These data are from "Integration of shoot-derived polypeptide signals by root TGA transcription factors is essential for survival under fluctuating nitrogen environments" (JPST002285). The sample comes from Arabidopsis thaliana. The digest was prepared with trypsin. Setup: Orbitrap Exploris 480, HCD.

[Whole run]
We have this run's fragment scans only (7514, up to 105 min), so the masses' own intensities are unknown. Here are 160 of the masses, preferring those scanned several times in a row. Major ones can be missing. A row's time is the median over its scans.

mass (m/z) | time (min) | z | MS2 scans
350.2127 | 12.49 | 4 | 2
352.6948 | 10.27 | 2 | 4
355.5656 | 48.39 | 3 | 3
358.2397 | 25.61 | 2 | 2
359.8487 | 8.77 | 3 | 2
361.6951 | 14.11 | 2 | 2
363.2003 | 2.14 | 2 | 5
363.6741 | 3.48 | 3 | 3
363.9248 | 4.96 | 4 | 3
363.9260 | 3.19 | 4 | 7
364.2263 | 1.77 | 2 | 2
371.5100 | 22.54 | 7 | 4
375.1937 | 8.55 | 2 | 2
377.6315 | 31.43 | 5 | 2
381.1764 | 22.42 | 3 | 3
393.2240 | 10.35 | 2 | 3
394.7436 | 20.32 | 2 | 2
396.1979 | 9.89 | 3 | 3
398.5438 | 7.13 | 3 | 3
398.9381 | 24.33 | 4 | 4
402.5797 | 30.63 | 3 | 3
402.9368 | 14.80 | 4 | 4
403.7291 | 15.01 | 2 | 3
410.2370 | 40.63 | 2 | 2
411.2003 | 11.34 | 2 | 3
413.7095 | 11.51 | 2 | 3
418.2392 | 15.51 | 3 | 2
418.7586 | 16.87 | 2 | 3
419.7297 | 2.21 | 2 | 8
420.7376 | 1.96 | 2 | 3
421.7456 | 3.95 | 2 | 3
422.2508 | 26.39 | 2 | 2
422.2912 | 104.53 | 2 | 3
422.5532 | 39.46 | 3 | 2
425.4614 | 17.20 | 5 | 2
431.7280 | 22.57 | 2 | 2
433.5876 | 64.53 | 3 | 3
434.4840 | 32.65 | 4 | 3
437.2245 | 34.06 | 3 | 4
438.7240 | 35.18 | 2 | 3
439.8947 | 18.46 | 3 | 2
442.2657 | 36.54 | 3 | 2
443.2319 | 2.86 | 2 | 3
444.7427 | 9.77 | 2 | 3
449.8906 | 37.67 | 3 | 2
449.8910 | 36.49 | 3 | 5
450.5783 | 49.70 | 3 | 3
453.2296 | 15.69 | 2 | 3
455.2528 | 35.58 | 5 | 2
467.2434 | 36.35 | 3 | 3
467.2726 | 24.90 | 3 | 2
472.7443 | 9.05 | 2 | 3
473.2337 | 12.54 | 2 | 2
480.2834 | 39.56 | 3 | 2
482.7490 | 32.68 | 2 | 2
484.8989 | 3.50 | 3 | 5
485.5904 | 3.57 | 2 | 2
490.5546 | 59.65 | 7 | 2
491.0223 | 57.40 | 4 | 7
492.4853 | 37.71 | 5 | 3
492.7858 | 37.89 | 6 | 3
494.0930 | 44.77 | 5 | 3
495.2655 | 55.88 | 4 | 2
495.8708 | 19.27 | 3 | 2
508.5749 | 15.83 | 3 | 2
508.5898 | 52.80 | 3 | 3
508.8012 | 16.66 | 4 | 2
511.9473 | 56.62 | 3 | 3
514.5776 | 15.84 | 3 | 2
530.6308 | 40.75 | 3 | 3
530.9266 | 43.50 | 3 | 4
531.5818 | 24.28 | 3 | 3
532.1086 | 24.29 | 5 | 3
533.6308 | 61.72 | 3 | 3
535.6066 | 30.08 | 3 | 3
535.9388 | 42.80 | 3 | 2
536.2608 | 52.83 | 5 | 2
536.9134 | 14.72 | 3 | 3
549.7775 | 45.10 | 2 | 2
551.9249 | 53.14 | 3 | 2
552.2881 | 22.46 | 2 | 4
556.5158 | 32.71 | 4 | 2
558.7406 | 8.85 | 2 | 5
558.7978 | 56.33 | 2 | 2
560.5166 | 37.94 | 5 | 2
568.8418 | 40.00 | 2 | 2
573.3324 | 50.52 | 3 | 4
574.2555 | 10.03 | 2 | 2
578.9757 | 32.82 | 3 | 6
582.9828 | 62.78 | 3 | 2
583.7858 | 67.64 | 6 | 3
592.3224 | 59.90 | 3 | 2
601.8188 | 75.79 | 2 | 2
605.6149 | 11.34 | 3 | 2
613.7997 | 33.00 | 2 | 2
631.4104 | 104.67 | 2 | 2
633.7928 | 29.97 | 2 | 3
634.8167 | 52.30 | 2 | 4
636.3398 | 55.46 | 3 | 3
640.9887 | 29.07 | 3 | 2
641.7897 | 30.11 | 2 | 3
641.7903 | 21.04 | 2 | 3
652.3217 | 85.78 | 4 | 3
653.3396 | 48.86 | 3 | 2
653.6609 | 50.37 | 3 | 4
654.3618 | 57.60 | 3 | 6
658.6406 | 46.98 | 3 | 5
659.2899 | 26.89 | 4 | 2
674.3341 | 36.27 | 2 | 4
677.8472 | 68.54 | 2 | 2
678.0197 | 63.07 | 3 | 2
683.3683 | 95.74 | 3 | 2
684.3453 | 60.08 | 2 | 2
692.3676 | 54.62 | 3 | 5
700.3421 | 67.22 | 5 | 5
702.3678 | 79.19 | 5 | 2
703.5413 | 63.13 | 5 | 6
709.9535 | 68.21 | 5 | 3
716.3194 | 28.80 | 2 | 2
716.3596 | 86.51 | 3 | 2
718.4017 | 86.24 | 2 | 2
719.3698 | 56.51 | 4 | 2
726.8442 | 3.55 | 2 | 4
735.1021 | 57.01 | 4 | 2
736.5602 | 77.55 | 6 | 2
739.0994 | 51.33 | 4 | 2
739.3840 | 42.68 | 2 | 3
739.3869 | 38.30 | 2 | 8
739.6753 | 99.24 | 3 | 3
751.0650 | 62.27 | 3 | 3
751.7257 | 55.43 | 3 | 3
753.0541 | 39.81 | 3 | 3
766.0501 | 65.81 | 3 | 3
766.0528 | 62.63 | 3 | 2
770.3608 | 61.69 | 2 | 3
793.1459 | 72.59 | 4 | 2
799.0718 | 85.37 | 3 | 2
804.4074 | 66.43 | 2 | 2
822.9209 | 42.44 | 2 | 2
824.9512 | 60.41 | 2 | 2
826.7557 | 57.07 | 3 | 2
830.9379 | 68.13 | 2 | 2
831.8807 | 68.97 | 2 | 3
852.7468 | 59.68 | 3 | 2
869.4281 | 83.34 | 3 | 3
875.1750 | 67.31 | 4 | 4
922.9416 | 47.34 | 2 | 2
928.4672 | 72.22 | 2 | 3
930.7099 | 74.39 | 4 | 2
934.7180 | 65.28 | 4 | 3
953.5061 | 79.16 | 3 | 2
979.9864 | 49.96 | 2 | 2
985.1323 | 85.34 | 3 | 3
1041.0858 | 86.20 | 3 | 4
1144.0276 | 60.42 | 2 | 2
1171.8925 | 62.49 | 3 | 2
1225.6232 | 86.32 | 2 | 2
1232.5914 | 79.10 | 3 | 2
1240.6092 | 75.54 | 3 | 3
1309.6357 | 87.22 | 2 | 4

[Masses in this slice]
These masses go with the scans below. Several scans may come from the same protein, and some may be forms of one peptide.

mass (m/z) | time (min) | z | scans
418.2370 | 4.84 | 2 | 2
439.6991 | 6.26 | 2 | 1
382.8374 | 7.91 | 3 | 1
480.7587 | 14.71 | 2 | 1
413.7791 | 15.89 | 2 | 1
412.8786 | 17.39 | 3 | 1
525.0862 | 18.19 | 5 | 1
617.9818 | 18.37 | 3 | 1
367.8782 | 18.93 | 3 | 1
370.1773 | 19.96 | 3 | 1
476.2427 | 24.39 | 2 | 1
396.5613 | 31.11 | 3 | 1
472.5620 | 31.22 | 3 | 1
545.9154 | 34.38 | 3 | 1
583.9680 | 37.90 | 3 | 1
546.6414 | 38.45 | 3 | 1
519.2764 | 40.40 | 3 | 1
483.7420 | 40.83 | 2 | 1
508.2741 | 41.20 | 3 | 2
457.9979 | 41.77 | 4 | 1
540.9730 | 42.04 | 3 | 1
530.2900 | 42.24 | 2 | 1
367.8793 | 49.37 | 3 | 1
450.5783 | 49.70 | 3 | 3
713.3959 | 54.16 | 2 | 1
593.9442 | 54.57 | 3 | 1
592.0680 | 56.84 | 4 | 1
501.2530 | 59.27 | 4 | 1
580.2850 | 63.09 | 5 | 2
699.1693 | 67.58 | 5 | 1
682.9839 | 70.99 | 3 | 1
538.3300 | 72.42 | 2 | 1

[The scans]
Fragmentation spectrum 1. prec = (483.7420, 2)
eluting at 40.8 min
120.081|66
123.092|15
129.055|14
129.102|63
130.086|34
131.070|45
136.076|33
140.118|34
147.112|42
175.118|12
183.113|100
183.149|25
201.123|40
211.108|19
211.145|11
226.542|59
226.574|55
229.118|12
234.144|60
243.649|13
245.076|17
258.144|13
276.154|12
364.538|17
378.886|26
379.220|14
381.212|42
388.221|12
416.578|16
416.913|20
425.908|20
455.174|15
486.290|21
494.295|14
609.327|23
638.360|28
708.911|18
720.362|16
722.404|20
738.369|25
Suggested sequence: EVEDLFSK - confident, 99%
Source protein: Serine/arginine-rich-splicing factor SR34 (SR34, O22315) (or a close relative)
Peak assignments:
  147.11 y1 +K
  234.14 y2 +S
  381.21 y3 +F
  494.30 y4 +L
  609.33 y5 +D
  738.37 y6 +E
  229.12 b2 +EV
  129.10 y1-H2O
  130.09 y1-NH3
  211.11 b2-H2O
  455.17 b4-H2O
  201.12 a2
  120.08 F immonium

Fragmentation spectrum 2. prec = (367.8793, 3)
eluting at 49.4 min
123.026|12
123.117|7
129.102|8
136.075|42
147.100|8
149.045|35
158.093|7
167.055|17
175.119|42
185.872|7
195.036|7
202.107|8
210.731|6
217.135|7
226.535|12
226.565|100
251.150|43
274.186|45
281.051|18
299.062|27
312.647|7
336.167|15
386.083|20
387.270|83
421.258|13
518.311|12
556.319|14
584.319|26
Suggested sequence: LHLGYMLVR - confident, 99%
Source protein: LUC7 related protein (UNE6, A0A1I9LRM4)
Peak assignments:
  175.12 y1 +R
  274.19 y2 +V
  387.27 y3 +L
  518.31 y4 +M
  251.15 b2 +LH
  421.26 b4 +LG
  584.32 b5 +Y
  158.09 y1-NH3
  556.32 a5
  136.08 Y immonium

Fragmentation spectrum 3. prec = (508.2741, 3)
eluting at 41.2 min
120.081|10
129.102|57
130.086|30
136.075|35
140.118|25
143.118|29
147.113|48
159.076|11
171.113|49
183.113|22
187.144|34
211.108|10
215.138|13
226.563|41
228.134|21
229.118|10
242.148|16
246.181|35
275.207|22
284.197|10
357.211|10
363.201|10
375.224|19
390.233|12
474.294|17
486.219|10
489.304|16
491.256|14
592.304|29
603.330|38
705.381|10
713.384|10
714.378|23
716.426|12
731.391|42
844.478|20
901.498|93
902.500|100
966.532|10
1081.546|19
Suggested sequence: LNTLDSYNIVDKK - confident, 99%
Source protein: Thiohydroximate-O-sulfate sulfur/sulfate-lyase (nitrile-forming) NSP4 (NSP4, O04316) (or a close relative)
Peak assignments:
  147.11 y1 +K
  275.21 y2 +K
  390.23 y3 +D
  489.30 y4 +V
  716.43 y6 +NI
  966.53 y8 +SY
  1081.55 y9 +D
  228.13 b2 +LN
  129.10 y1-H2O
  130.09 y1-NH3
  211.11 b2-NH3
  136.08 Y immonium

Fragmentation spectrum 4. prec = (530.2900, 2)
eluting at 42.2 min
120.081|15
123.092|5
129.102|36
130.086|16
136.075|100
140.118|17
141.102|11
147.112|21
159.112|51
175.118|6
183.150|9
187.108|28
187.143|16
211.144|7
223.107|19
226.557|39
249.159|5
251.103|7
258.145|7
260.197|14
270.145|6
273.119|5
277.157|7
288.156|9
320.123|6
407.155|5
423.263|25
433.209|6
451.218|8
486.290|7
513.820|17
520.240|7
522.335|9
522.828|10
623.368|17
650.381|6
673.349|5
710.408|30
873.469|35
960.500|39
Suggested sequence: VSYSSIYLK - confident, 99%
Source protein: Non-specific lipid-transfer protein 10 (LTP10, Q9LZV9)
Peak assignments:
  147.11 y1 +K
  260.20 y2 +L
  423.26 y3 +Y
  623.37 y5 +SI
  710.41 y6 +S
  873.47 y7 +Y
  960.50 y8 +S
  187.11 b2 +VS
  129.10 y1-H2O
  130.09 y1-NH3
  159.11 a2
  223.11 internal-SY-CO
  249.16 internal-IY-CO
  251.10 internal-SY
  270.15 internal-SSI-H2O
  277.16 internal-IY
  288.16 internal-SSI
  451.22 internal-YSSI
  136.08 Y immonium

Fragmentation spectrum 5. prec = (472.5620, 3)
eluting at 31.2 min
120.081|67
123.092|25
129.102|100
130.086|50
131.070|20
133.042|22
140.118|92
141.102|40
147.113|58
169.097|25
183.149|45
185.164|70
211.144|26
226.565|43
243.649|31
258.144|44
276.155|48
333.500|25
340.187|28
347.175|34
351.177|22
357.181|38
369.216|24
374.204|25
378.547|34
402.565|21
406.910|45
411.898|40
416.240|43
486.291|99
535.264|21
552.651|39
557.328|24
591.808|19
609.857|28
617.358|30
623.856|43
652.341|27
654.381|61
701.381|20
Suggested sequence: none found

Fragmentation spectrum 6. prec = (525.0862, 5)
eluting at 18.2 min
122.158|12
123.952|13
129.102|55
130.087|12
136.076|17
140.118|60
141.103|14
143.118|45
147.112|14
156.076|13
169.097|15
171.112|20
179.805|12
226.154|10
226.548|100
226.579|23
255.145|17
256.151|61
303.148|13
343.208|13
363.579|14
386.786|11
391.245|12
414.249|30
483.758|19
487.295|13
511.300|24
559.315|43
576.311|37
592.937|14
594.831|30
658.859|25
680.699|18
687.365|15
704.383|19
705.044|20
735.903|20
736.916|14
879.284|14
Suggested sequence: RKEDTPKPAQPGQAPRPAGGAPAAPR - probable, 90%
Source protein: Small ribosomal subunit protein eS26x (RPS26C, Q9LYK9)
Peak assignments:
  343.21 y3 +APR
  511.30 y5 +PA
  256.15 y5^2
  559.32 y12^2
  594.83 y13^2 +A
  658.86 y14^2 +Q
  687.37 y15^2 +G
  735.90 y16^2 +P
  414.25 b3 +RKE
  576.31 b10^2
  680.70 b20^3
  704.38 b21^3 +A
  255.15 y2-NH3

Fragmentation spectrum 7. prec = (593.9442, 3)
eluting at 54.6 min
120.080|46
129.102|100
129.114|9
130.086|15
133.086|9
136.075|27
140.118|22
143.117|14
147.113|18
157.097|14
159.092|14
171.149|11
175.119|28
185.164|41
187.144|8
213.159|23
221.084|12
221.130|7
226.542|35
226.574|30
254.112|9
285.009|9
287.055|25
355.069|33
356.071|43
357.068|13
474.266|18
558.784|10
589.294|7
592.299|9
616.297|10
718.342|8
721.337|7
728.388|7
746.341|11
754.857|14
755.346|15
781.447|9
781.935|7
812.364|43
Suggested sequence: GVDNYDRELEDAIDR - confident, 99%
Source protein: LUC7 related protein (UNE6, A0A1I9LRM4)
Peak assignments:
  175.12 y1 +R
  474.27 y4 +AID
  589.29 y5 +D
  718.34 y6 +E
  558.78 y9^2 +REL
  616.30 y10^2 +D
  754.86 y12^2 +NY
  812.36 y13^2 +D
  157.10 b2 +GV
  746.34 y12-NH3^2
  254.11 b3-H2O
  129.10 a2
  129.11 R immonium
  136.08 Y immonium

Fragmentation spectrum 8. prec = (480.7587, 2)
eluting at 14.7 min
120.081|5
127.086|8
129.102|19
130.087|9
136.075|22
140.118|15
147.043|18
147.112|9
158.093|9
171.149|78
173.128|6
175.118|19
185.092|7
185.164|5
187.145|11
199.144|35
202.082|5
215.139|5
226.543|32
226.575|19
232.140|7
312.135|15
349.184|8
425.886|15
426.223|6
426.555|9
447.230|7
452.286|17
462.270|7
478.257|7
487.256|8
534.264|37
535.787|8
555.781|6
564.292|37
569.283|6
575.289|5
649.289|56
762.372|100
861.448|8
Suggested sequence: VVIDSNTGR - confident, 99%
Source protein: Polyadenylate-binding protein RBP47A (RBP47A, F4I3B3) (or a close relative)
Peak assignments:
  175.12 y1 +R
  232.14 y2 +G
  447.23 y4 +NT
  534.26 y5 +S
  649.29 y6 +D
  762.37 y7 +I
  861.45 y8 +V
  199.14 b2 +VV
  158.09 y1-NH3
  171.15 a2
  202.08 internal-SN

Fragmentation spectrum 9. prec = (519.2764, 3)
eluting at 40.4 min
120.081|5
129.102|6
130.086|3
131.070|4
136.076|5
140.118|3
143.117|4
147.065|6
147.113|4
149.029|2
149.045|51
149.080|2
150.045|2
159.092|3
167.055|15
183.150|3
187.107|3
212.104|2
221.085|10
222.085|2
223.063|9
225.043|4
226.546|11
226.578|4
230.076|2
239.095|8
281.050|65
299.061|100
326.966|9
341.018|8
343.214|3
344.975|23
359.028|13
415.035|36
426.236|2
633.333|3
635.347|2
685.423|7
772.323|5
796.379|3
Suggested sequence: NDAERDAVPNLTLK - probable, 90%
Source protein: Peroxidase 1 (PER1, P0DI10)
Peak assignments:
  147.11 y1 +K
  685.42 y6
  343.21 y6^2
  230.08 b2 +ND
  772.32 b7
  129.10 y1-H2O
  130.09 y1-NH3

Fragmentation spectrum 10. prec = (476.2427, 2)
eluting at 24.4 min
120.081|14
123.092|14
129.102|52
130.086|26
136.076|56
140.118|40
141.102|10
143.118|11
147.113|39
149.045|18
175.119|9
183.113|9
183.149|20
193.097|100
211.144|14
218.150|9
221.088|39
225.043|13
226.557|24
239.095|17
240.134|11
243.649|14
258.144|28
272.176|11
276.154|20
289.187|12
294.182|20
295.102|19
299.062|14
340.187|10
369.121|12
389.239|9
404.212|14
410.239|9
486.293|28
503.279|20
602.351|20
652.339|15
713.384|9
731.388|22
Suggested sequence: GYEVVDAAK - confident, 99%
Source protein: Peroxidase 1 (PER1, P0DI10)
Peak assignments:
  147.11 y1 +K
  218.15 y2 +A
  289.19 y3 +A
  404.21 y4 +D
  503.28 y5 +V
  602.35 y6 +V
  731.39 y7 +E
  221.09 b2 +GY
  129.10 y1-H2O
  130.09 y1-NH3
  713.38 y7-H2O
  193.10 a2
  136.08 Y immonium

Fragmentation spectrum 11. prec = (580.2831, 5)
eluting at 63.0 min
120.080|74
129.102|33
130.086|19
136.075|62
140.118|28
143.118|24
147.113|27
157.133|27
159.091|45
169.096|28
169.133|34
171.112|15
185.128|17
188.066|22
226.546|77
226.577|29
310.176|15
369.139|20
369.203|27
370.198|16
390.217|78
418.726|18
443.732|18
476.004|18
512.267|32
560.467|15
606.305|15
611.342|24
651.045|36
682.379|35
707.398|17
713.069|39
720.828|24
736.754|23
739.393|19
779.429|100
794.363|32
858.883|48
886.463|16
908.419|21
Suggested sequence: VPPRPPGYAFVEFDDARDAEDAIHGR - possible, 60%; or another sequence or form - possible, 40%
Source protein: Serine/arginine-rich-splicing factor SR34 (SR34, O22315), if the peptide is right
Peak assignments:
  369.20 y3 +HGR
  720.83 y13^2
  794.36 y14^2 +F
  858.88 y15^2 +E
  908.42 y16^2 +V
  169.13 a2
  120.08 F immonium
  136.08 Y immonium

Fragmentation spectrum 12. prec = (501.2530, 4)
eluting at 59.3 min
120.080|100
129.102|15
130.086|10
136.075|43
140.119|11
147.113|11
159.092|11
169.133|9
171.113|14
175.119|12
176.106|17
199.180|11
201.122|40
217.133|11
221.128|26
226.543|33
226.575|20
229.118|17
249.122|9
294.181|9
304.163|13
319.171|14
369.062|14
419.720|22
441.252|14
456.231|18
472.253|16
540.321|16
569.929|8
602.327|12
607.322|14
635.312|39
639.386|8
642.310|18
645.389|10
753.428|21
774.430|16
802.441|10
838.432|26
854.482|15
Suggested sequence: VRDTYPFGLDPVWHGSR - probable, 90%
Source protein: V-type proton ATPase subunit a3 (VHA-a3, Q8W4S4)
Peak assignments:
  175.12 y1 +R
  319.17 y3 +GS
  456.23 y4 +H
  642.31 y5 +W
  838.43 y7 +PV
  419.72 y7^2
  472.25 b4
  635.31 b5 +Y
  120.08 b2-NH3^2
  607.32 a5
  171.11 internal-GL
  201.12 internal-LD-CO
  229.12 internal-LD
  136.08 Y immonium
  159.09 W immonium

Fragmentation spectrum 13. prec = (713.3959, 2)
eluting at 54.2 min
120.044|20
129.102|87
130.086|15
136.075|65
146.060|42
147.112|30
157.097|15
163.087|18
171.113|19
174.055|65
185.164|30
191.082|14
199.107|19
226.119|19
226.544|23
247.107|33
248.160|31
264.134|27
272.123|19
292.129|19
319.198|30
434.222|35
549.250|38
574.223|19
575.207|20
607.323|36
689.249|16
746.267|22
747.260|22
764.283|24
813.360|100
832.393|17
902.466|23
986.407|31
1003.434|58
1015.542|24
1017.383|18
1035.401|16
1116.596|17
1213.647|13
Suggested sequence: VLPTLDQNEGVLK - probable, 90%
Source protein: Protein OSB4, chloroplastic (OSB4, Q9FYJ2)
Peak assignments:
  147.11 y1 +K
  902.47 y8
  1015.54 y9 +L
  1116.60 y10 +T
  1213.65 y11 +P
  607.32 y11^2
  129.10 y1-H2O
  130.09 y1-NH3
  185.16 a2

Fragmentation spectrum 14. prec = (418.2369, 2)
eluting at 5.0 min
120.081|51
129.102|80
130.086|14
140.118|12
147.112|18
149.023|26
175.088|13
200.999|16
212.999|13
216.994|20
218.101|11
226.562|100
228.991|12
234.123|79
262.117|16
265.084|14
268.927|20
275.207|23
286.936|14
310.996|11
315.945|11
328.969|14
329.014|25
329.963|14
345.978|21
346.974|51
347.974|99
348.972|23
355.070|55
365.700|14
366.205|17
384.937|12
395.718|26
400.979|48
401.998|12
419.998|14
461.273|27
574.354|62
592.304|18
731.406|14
Suggested sequence: NFLGEKK - probable, 95%
Source protein: Large ribosomal subunit protein uL6z/uL6y (RPL9B, P49209) (or a close relative)
Peak assignments:
  147.11 y1 +K
  275.21 y2 +K
  461.27 y4 +GE
  574.35 y5 +L
  262.12 b2 +NF
  129.10 y1-H2O
  130.09 y1-NH3
  234.12 a2
  120.08 F immonium

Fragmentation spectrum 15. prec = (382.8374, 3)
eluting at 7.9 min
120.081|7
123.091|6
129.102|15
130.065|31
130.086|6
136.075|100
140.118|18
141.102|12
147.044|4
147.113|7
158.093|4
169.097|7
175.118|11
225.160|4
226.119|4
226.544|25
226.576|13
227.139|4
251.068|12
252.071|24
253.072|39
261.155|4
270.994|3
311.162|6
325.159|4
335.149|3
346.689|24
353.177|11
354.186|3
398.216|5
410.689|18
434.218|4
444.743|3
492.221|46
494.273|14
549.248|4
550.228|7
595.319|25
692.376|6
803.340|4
Suggested sequence: YYDRDVC[Carbamidomethyl]R - confident, 99%
Source protein: LUC7 related protein (UNE6, A0A1I9LRM4)
Peak assignments:
  175.12 y1 +R
  335.15 y2 +C[Carbamidomethyl]
  434.22 y3 +V
  549.25 y4 +D
  353.18 y5^2 +R
  410.69 y6^2 +D
  492.22 y7^2 +Y
  158.09 y1-NH3
  803.34 y6-NH3
  550.23 internal-YDRD
  136.08 Y immonium

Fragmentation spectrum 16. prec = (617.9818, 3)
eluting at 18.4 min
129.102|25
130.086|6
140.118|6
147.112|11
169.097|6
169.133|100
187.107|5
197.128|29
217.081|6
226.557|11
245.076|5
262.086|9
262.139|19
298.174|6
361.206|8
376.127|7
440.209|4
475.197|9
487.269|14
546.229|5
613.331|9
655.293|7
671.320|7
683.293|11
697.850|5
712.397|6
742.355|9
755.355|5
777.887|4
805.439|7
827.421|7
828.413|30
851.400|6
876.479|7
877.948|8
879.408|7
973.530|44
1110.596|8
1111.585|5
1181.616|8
Suggested sequence: PVTC[Carbamidomethyl]NVAHPATNTKVDK - confident, 99%
Peak assignments:
  147.11 y1 +K
  262.14 y2 +D
  361.21 y3 +V
  805.44 y7
  876.48 y8 +A
  973.53 y9 +P
  487.27 y9^2
  1110.60 y10 +H
  1181.62 y11 +A
  777.89 y14^2 +C[Carbamidomethyl]NV
  828.41 y15^2 +T
  877.95 y16^2 +V
  197.13 b2 +PV
  298.17 b3 +T
  671.32 b6 +C[Carbamidomethyl]NV
  742.36 b7 +A
  879.41 b8 +H
  440.21 b8^2
  129.10 y1-H2O
  130.09 y1-NH3
  169.13 a2
  169.10 internal-PA
  262.09 internal-TC[Carbamidomethyl]
  376.13 internal-TC[Carbamidomethyl]N
  475.20 internal-VTC[Carbamidomethyl]N
  613.33 internal-PATNTK

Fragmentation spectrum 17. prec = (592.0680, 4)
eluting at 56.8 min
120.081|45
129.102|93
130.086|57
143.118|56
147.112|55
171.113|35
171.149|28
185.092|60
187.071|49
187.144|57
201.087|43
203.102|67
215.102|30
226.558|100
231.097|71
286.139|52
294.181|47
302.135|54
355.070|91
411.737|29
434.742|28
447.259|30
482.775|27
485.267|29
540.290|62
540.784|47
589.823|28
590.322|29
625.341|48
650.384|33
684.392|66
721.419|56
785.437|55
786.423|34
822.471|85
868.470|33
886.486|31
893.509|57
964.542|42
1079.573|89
Suggested sequence: QQTLQQFIEALSEAGALQYVK - probable, 90%
Source protein: Galactinol synthase 2 (GOLS2, Q9FXB2)
Peak assignments:
  147.11 y1 +K
  650.38 y5
  721.42 y6 +A
  589.82 y11^2
  625.34 y12^2 +A
  129.10 y1-H2O
  130.09 y1-NH3
  120.08 F immonium
  590.32 y11^2 13C

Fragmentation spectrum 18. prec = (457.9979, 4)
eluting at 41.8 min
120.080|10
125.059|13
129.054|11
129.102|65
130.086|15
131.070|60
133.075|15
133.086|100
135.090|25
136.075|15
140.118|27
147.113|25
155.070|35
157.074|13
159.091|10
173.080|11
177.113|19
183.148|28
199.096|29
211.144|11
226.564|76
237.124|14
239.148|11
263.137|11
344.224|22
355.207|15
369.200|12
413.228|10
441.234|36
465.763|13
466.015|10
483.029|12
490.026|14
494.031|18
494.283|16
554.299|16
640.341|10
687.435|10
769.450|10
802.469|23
Suggested sequence: EHVEAWKPIVDAVHAK - possible, 60%; or another sequence or form - possible, 40%
Source protein: 12-oxophytodienoate reductase 1 (OPR1, Q8LAH7) (or a close relative), if the peptide is right
Peak assignments:
  147.11 y1 +K
  355.21 y3 +HA
  640.34 y6 +DAV
  129.10 y1-H2O
  130.09 y1-NH3
  159.09 W immonium

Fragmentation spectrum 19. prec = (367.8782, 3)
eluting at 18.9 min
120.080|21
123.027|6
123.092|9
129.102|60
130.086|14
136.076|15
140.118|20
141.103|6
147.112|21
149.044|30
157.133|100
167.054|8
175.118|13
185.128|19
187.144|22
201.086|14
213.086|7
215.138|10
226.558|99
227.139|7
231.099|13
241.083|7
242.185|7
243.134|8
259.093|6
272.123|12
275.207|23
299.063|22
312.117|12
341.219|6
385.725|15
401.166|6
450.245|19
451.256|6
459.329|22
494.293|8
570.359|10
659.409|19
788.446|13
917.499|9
Suggested sequence: ALEEAEALKK - confident, 99%
Source protein: LUC7 related protein (UNE6, A0A1I9LRM4)
Peak assignments:
  147.11 y1 +K
  275.21 y2 +K
  459.33 y4 +AL
  659.41 y6 +AE
  788.45 y7 +E
  917.50 y8 +E
  185.13 b2 +AL
  129.10 y1-H2O
  130.09 y1-NH3
  570.36 y5-H2O
  385.73 y7-H2O^2
  450.25 y8-H2O^2
  157.13 a2
  272.12 internal-AEA
  401.17 internal-EAEA

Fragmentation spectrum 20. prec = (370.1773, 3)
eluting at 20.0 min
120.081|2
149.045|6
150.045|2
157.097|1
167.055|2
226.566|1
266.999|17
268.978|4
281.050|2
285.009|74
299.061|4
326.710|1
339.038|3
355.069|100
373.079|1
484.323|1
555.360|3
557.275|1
Suggested sequence: AGEFFSSAHR - possible, 60%; or another sequence or form - possible, 40%
Source protein: V-type proton ATPase subunit a3 (VHA-a3, Q8W4S4), if the peptide is right
Peak assignments:
  557.28 y5
  120.08 F immonium

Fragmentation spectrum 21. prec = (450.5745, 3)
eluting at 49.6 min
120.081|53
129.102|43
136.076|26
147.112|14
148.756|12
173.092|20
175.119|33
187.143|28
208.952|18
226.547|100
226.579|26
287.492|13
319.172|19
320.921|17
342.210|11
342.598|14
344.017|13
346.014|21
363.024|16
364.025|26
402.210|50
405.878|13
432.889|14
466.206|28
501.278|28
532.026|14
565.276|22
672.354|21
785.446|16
Suggested sequence: DLKLDSIVM[Oxidation]GSR - probable, 90%
Source protein: hypothetical protein (AXX17_At3g48390, A0A384LEC5)
Peak assignments:
  175.12 y1 +R
  319.17 y3 +GS
  466.21 y4 +M[Oxidation]
  565.28 y5 +V
  672.35 b6
  785.45 b7 +I
  402.21 y4-CH4SO
  501.28 y5-CH4SO

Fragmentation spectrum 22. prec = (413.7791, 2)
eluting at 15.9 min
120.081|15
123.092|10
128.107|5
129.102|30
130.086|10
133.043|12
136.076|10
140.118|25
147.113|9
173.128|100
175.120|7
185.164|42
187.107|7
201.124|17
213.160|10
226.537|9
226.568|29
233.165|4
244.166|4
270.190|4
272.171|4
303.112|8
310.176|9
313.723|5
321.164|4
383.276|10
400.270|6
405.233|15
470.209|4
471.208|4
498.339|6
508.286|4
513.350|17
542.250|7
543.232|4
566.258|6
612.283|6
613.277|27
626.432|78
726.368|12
Suggested sequence: SLLLKPR - unlikely, 35%; or SIIIKPR - unlikely, 35%; or LSLLPRK - unlikely, 5%; or another sequence or form - unlikely, 25%
Source protein: Protein ABCI7, chloroplastic (ABCI7, Q9LQK7) (or a close relative), if the peptide is right
Peak assignments, assuming the first:
  175.12 y1 +R
  272.17 y2 +P
  400.27 y3 +K
  513.35 y4 +L
  626.43 y5 +L
  313.72 y5^2
  201.12 b2 +SL
  173.13 a2

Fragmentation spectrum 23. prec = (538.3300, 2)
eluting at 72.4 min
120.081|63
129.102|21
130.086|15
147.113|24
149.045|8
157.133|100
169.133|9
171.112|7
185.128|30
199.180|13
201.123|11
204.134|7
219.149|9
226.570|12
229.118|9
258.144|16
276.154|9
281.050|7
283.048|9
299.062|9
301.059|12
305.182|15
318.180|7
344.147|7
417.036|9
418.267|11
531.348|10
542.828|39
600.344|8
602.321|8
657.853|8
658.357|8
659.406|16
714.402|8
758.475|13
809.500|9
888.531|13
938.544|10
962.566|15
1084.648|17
Suggested sequence: LGFVQILTGK - confident, 99%
Source protein: Peroxidase 1 (PER1, P0DI10)
Peak assignments:
  147.11 y1 +K
  204.13 y2 +G
  305.18 y3 +T
  418.27 y4 +L
  531.35 y5 +I
  659.41 y6 +Q
  758.48 y7 +V
  962.57 y9 +GF
  171.11 b2 +LG
  318.18 b3 +F
  129.10 y1-H2O
  130.09 y1-NH3
  120.08 F immonium

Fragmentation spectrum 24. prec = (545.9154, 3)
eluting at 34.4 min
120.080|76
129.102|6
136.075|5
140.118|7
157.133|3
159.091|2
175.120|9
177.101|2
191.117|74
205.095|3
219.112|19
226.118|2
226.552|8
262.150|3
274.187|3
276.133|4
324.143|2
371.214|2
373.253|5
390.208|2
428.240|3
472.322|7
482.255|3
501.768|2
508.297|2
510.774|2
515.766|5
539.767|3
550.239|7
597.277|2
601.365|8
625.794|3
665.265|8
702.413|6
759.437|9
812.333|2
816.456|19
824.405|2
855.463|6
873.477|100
Suggested sequence: LAWHSAGTFDC[Carbamidomethyl]QSR - confident, 99%
Source protein: L-ascorbate peroxidase 1, cytosolic (APX1, Q05431)
Peak assignments:
  175.12 y1 +R
  262.15 y2 +S
  390.21 y3 +Q
  550.24 y4 +C[Carbamidomethyl]
  665.27 y5 +D
  812.33 y6 +F
  824.41 b8
  157.13 a2
  120.08 F immonium
  159.09 W immonium

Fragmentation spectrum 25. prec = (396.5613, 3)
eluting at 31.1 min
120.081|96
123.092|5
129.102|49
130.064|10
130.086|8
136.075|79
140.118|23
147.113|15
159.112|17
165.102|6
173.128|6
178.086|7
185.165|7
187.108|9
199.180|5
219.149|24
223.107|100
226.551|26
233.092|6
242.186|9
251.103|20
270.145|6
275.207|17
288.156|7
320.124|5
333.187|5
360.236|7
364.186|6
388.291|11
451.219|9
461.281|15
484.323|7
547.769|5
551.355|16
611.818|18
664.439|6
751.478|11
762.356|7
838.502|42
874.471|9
Compared with scan 4, the neutral mass is about 128.10 Da heavier. The peaks in common include scan 4's b2 and y1. Shifted by that mass: that scan's y2 to 388.29 (y3 here), y3 to 551.36 (y4 here), y5 to 751.48 (y6 here), y6 to 838.50 (y7 here).
Suggested sequence: VSYSSIYLKK - confident, 99%
Source protein: Non-specific lipid-transfer protein 10 (LTP10, Q9LZV9)
Peak assignments:
  147.11 y1 +K
  275.21 y2 +K
  388.29 y3 +L
  551.36 y4 +Y
  664.44 y5 +I
  751.48 y6 +S
  838.50 y7 +S
  187.11 b2 +VS
  129.10 y1-H2O
  130.09 y1-NH3
  159.11 a2
  270.15 internal-SSI-H2O
  288.16 internal-SSI
  364.19 internal-SIY
  451.22 internal-YSSI
  136.08 Y immonium

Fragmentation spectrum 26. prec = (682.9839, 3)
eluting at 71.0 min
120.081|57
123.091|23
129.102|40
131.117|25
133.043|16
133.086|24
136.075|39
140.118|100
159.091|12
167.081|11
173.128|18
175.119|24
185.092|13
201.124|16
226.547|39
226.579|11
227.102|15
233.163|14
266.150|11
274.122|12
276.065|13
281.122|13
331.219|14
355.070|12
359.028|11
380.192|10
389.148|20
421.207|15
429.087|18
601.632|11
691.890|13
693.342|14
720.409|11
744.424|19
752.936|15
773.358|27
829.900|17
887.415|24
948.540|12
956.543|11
Suggested sequence: LC[Carbamidomethyl]DIC[Carbamidomethyl]GAFLSVYDSDRR - probable, 90%
Source protein: LUC7 related protein (UNE6, A0A1I9LRM4)
Peak assignments:
  175.12 y1 +R
  331.22 y2 +R
  693.34 y12^2
  773.36 y13^2 +C[Carbamidomethyl]
  829.90 y14^2 +I
  887.42 y15^2 +D
  274.12 b2 +LC[Carbamidomethyl]
  389.15 b3 +D
  120.08 F immonium
  133.04 C(cam) immonium
  136.08 Y immonium

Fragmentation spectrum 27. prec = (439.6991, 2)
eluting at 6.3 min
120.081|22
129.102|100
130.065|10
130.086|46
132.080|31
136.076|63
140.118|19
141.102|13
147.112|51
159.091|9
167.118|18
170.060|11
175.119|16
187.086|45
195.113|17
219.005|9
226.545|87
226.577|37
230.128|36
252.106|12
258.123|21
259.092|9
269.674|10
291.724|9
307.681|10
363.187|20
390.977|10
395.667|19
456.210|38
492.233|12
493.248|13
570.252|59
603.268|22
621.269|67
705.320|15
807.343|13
Suggested sequence: AWEESEK - confident, 99%
Source protein: Remorin (DBP, O80837) (or a close relative)
Peak assignments:
  147.11 y1 +K
  363.19 y3 +SE
  492.23 y4 +E
  621.27 y5 +E
  807.34 y6 +W
  258.12 b2 +AW
  129.10 y1-H2O
  130.09 y1-NH3
  603.27 y5-H2O
  395.67 y6-NH3^2
  230.13 a2
  159.09 W immonium

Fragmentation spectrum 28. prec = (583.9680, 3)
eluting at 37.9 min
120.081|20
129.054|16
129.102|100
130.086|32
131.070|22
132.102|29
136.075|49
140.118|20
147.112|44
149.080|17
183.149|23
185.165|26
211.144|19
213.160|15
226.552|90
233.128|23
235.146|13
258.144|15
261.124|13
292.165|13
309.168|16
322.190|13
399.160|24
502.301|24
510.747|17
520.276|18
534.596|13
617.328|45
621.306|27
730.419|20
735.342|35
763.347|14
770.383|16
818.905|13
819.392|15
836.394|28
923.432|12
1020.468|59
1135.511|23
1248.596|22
Suggested sequence: LPYKIDPSTNC[Carbamidomethyl]NSIK - confident, 99%
Source protein: Non-specific lipid-transfer protein 10 (LTP10, Q9LZV9)
Peak assignments:
  147.11 y1 +K
  621.31 y5
  735.34 y6 +N
  836.39 y7 +T
  923.43 y8 +S
  1020.47 y9 +P
  510.75 y9^2
  1135.51 y10 +D
  1248.60 y11 +I
  770.38 y13^2 +YK
  818.91 y14^2 +P
  211.14 b2 +LP
  502.30 b4 +YK
  730.42 b6 +ID
  129.10 y1-H2O
  130.09 y1-NH3
  183.15 a2
  233.13 internal-PY-CO
  261.12 internal-PY
  292.17 internal-YK
  520.28 internal-YKID
  617.33 internal-PYKID
  136.08 Y immonium

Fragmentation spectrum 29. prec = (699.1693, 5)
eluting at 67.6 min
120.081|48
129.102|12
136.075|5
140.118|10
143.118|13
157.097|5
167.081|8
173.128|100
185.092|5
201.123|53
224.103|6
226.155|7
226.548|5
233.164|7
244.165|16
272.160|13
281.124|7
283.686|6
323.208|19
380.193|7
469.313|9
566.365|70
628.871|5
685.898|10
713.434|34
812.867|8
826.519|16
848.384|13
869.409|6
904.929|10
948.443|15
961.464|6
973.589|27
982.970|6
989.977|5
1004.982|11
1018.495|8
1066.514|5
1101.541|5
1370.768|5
Suggested sequence: RPKPRPPTDIC[Carbamidomethyl]SC[Carbamidomethyl]DDNLGRPSVFIFPPKPK - possible, 60%; or another sequence or form - possible, 40%
Peak assignments:
  244.17 y2 +PK
  469.31 y4 +PK
  566.37 y5 +P
  283.69 y5^2
  713.43 y6 +F
  826.52 y7 +I
  973.59 y8 +F
  628.87 y11^2 +PSV
  129.10 y1-H2O
  226.16 y2-H2O
  323.21 internal-PKP
  120.08 F immonium

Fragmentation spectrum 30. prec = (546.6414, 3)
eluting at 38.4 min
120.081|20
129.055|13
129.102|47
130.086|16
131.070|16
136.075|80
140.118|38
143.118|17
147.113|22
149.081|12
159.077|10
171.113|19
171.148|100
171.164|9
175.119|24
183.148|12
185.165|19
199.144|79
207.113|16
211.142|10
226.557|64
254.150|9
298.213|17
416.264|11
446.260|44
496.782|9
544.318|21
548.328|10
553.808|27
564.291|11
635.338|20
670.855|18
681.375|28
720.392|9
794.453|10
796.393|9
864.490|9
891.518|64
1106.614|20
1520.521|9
Suggested sequence: VVVAYGGTPIHQQLR - confident, 99%
Source protein: DEAD-box ATP-dependent RNA helicase 11 (RH11, Q8LA13)
Peak assignments:
  175.12 y1 +R
  416.26 y3 +QL
  544.32 y4 +Q
  681.38 y5 +H
  794.45 y6 +I
  891.52 y7 +P
  446.26 y7^2
  496.78 y8^2 +T
  1106.61 y10 +GG
  553.81 y10^2
  635.34 y11^2 +Y
  670.86 y12^2 +A
  720.39 y13^2 +V
  199.14 b2 +VV
  298.21 b3 +V
  171.15 a2
  143.12 internal-VA-CO
  159.08 internal-GT
  171.11 internal-VA
  183.15 internal-PI-CO
  211.14 internal-PI
  136.08 Y immonium

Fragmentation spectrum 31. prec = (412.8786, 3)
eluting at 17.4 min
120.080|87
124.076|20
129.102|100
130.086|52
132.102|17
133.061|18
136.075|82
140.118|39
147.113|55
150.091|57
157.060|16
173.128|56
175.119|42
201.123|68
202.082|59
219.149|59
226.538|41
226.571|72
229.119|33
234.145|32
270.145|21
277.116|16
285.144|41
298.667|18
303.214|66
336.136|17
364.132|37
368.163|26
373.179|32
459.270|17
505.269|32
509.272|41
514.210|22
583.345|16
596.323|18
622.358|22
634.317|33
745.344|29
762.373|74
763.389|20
Suggested sequence: VEFVQESDKR - confident, 99%
Source protein: DEAD-box ATP-dependent RNA helicase 11 (RH11, Q8LA13)
Peak assignments:
  175.12 y1 +R
  303.21 y2 +K
  505.27 y4 +SD
  634.32 y5 +E
  762.37 y6 +Q
  229.12 b2 +VE
  745.34 y6-NH3
  373.18 y6-NH3^2
  201.12 a2
  120.08 F immonium

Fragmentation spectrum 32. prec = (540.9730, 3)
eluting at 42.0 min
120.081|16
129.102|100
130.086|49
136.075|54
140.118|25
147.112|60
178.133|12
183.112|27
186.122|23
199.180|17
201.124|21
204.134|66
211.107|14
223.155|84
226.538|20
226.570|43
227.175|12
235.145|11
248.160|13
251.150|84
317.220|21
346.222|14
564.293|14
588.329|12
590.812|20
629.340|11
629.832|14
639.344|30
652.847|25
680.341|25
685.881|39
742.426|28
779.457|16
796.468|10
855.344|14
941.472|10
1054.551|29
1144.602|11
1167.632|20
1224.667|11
Suggested sequence: HLLLAIRNDEELGK - confident, 99%
Source protein: Probable histone H2A.7 (At5g59870, Q9FJE8)
Peak assignments:
  147.11 y1 +K
  204.13 y2 +G
  317.22 y3 +L
  1144.60 y10
  629.34 y11^2 +L
  685.88 y12^2 +L
  742.43 y13^2 +L
  251.15 b2 +HL
  588.33 b10^2
  652.85 b11^2 +E
  129.10 y1-H2O
  130.09 y1-NH3
  186.12 y2-H2O
  564.29 y10-NH3^2
  346.22 b3-H2O
  223.16 a2
  199.18 internal-LL-CO
  227.18 internal-LL

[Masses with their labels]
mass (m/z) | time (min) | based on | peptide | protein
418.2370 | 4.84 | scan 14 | NFLGEKK | RPL9B (or a close relative)
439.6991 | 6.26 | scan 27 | AWEESEK | DBP (or a close relative)
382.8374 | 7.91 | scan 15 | YYDRDVC[Carbamidomethyl]R | UNE6
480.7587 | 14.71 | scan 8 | VVIDSNTGR | RBP47A (or a close relative)
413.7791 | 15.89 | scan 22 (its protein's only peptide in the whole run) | SLLLKPR (only a guess) | ABCI7 (or a close relative), if the peptide is right (rests on one peptide)
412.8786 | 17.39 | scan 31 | VEFVQESDKR | RH11
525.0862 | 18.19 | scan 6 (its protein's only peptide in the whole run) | RKEDTPKPAQPGQAPRPAGGAPAAPR | RPS26C (rests on one peptide)
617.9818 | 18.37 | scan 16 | PVTC[Carbamidomethyl]NVAHPATNTKVDK | -
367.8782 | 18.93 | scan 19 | ALEEAEALKK | UNE6
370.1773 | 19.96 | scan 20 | AGEFFSSAHR (uncertain) | VHA-a3, if the peptide is right
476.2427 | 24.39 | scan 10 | GYEVVDAAK | PER1
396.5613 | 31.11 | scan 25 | VSYSSIYLKK | LTP10
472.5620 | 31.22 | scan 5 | unknown | -
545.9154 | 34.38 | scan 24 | LAWHSAGTFDC[Carbamidomethyl]QSR | APX1
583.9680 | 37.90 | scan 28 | LPYKIDPSTNC[Carbamidomethyl]NSIK | LTP10
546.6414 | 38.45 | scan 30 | VVVAYGGTPIHQQLR | RH11
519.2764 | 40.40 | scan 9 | NDAERDAVPNLTLK | PER1
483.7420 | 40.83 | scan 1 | EVEDLFSK | SR34 (or a close relative)
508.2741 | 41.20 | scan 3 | LNTLDSYNIVDKK | NSP4 (or a close relative)
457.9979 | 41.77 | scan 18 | EHVEAWKPIVDAVHAK (uncertain) | OPR1 (or a close relative), if the peptide is right
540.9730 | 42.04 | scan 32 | HLLLAIRNDEELGK | At5g59870
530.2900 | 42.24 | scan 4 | VSYSSIYLK | LTP10
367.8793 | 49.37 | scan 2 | LHLGYMLVR | UNE6
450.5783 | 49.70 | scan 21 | DLKLDSIVM[Oxidation]GSR | hypothetical protein (A0A384LEC5)
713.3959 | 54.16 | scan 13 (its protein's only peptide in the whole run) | VLPTLDQNEGVLK | OSB4 (rests on one peptide)
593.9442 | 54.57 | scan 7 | GVDNYDRELEDAIDR | UNE6
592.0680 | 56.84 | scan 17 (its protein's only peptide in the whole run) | QQTLQQFIEALSEAGALQYVK | GOLS2 (rests on one peptide)
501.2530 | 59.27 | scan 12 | VRDTYPFGLDPVWHGSR | VHA-a3
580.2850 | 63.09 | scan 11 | VPPRPPGYAFVEFDDARDAEDAIHGR (uncertain) | SR34, if the peptide is right
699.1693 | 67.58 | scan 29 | RPKPRPPTDIC[Carbamidomethyl]SC[Carbamidomethyl]DDNLGRPSVFIFPPKPK (uncertain) | -
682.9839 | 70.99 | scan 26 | LC[Carbamidomethyl]DIC[Carbamidomethyl]GAFLSVYDSDRR | UNE6
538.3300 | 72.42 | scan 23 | LGFVQILTGK | PER1

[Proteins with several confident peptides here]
- Scans 2, 7, 15, 19 and 26: 5 peptides of LUC7 related protein (UNE6, A0A1I9LRM4). These scans cover residues 105-112, 153-167, 310-319, 347-363 and 372-380 of its 480 residues.
- Scans 4, 25 and 28: 3 peptides of Non-specific lipid-transfer protein 10 (LTP10, Q9LZV9). These scans cover residues 81-90 and 102-116 of its 116 residues.
- Scans 9, 10 and 23: 3 peptides of Peroxidase 1 (PER1, P0DI10). These scans cover residues 84-106 and 304-313 of its 325 residues.
- Scans 30 and 31: 2 peptides of DEAD-box ATP-dependent RNA helicase 11 (RH11, Q8LA13). These scans cover residues 260-274 and 382-391 of its 612 residues.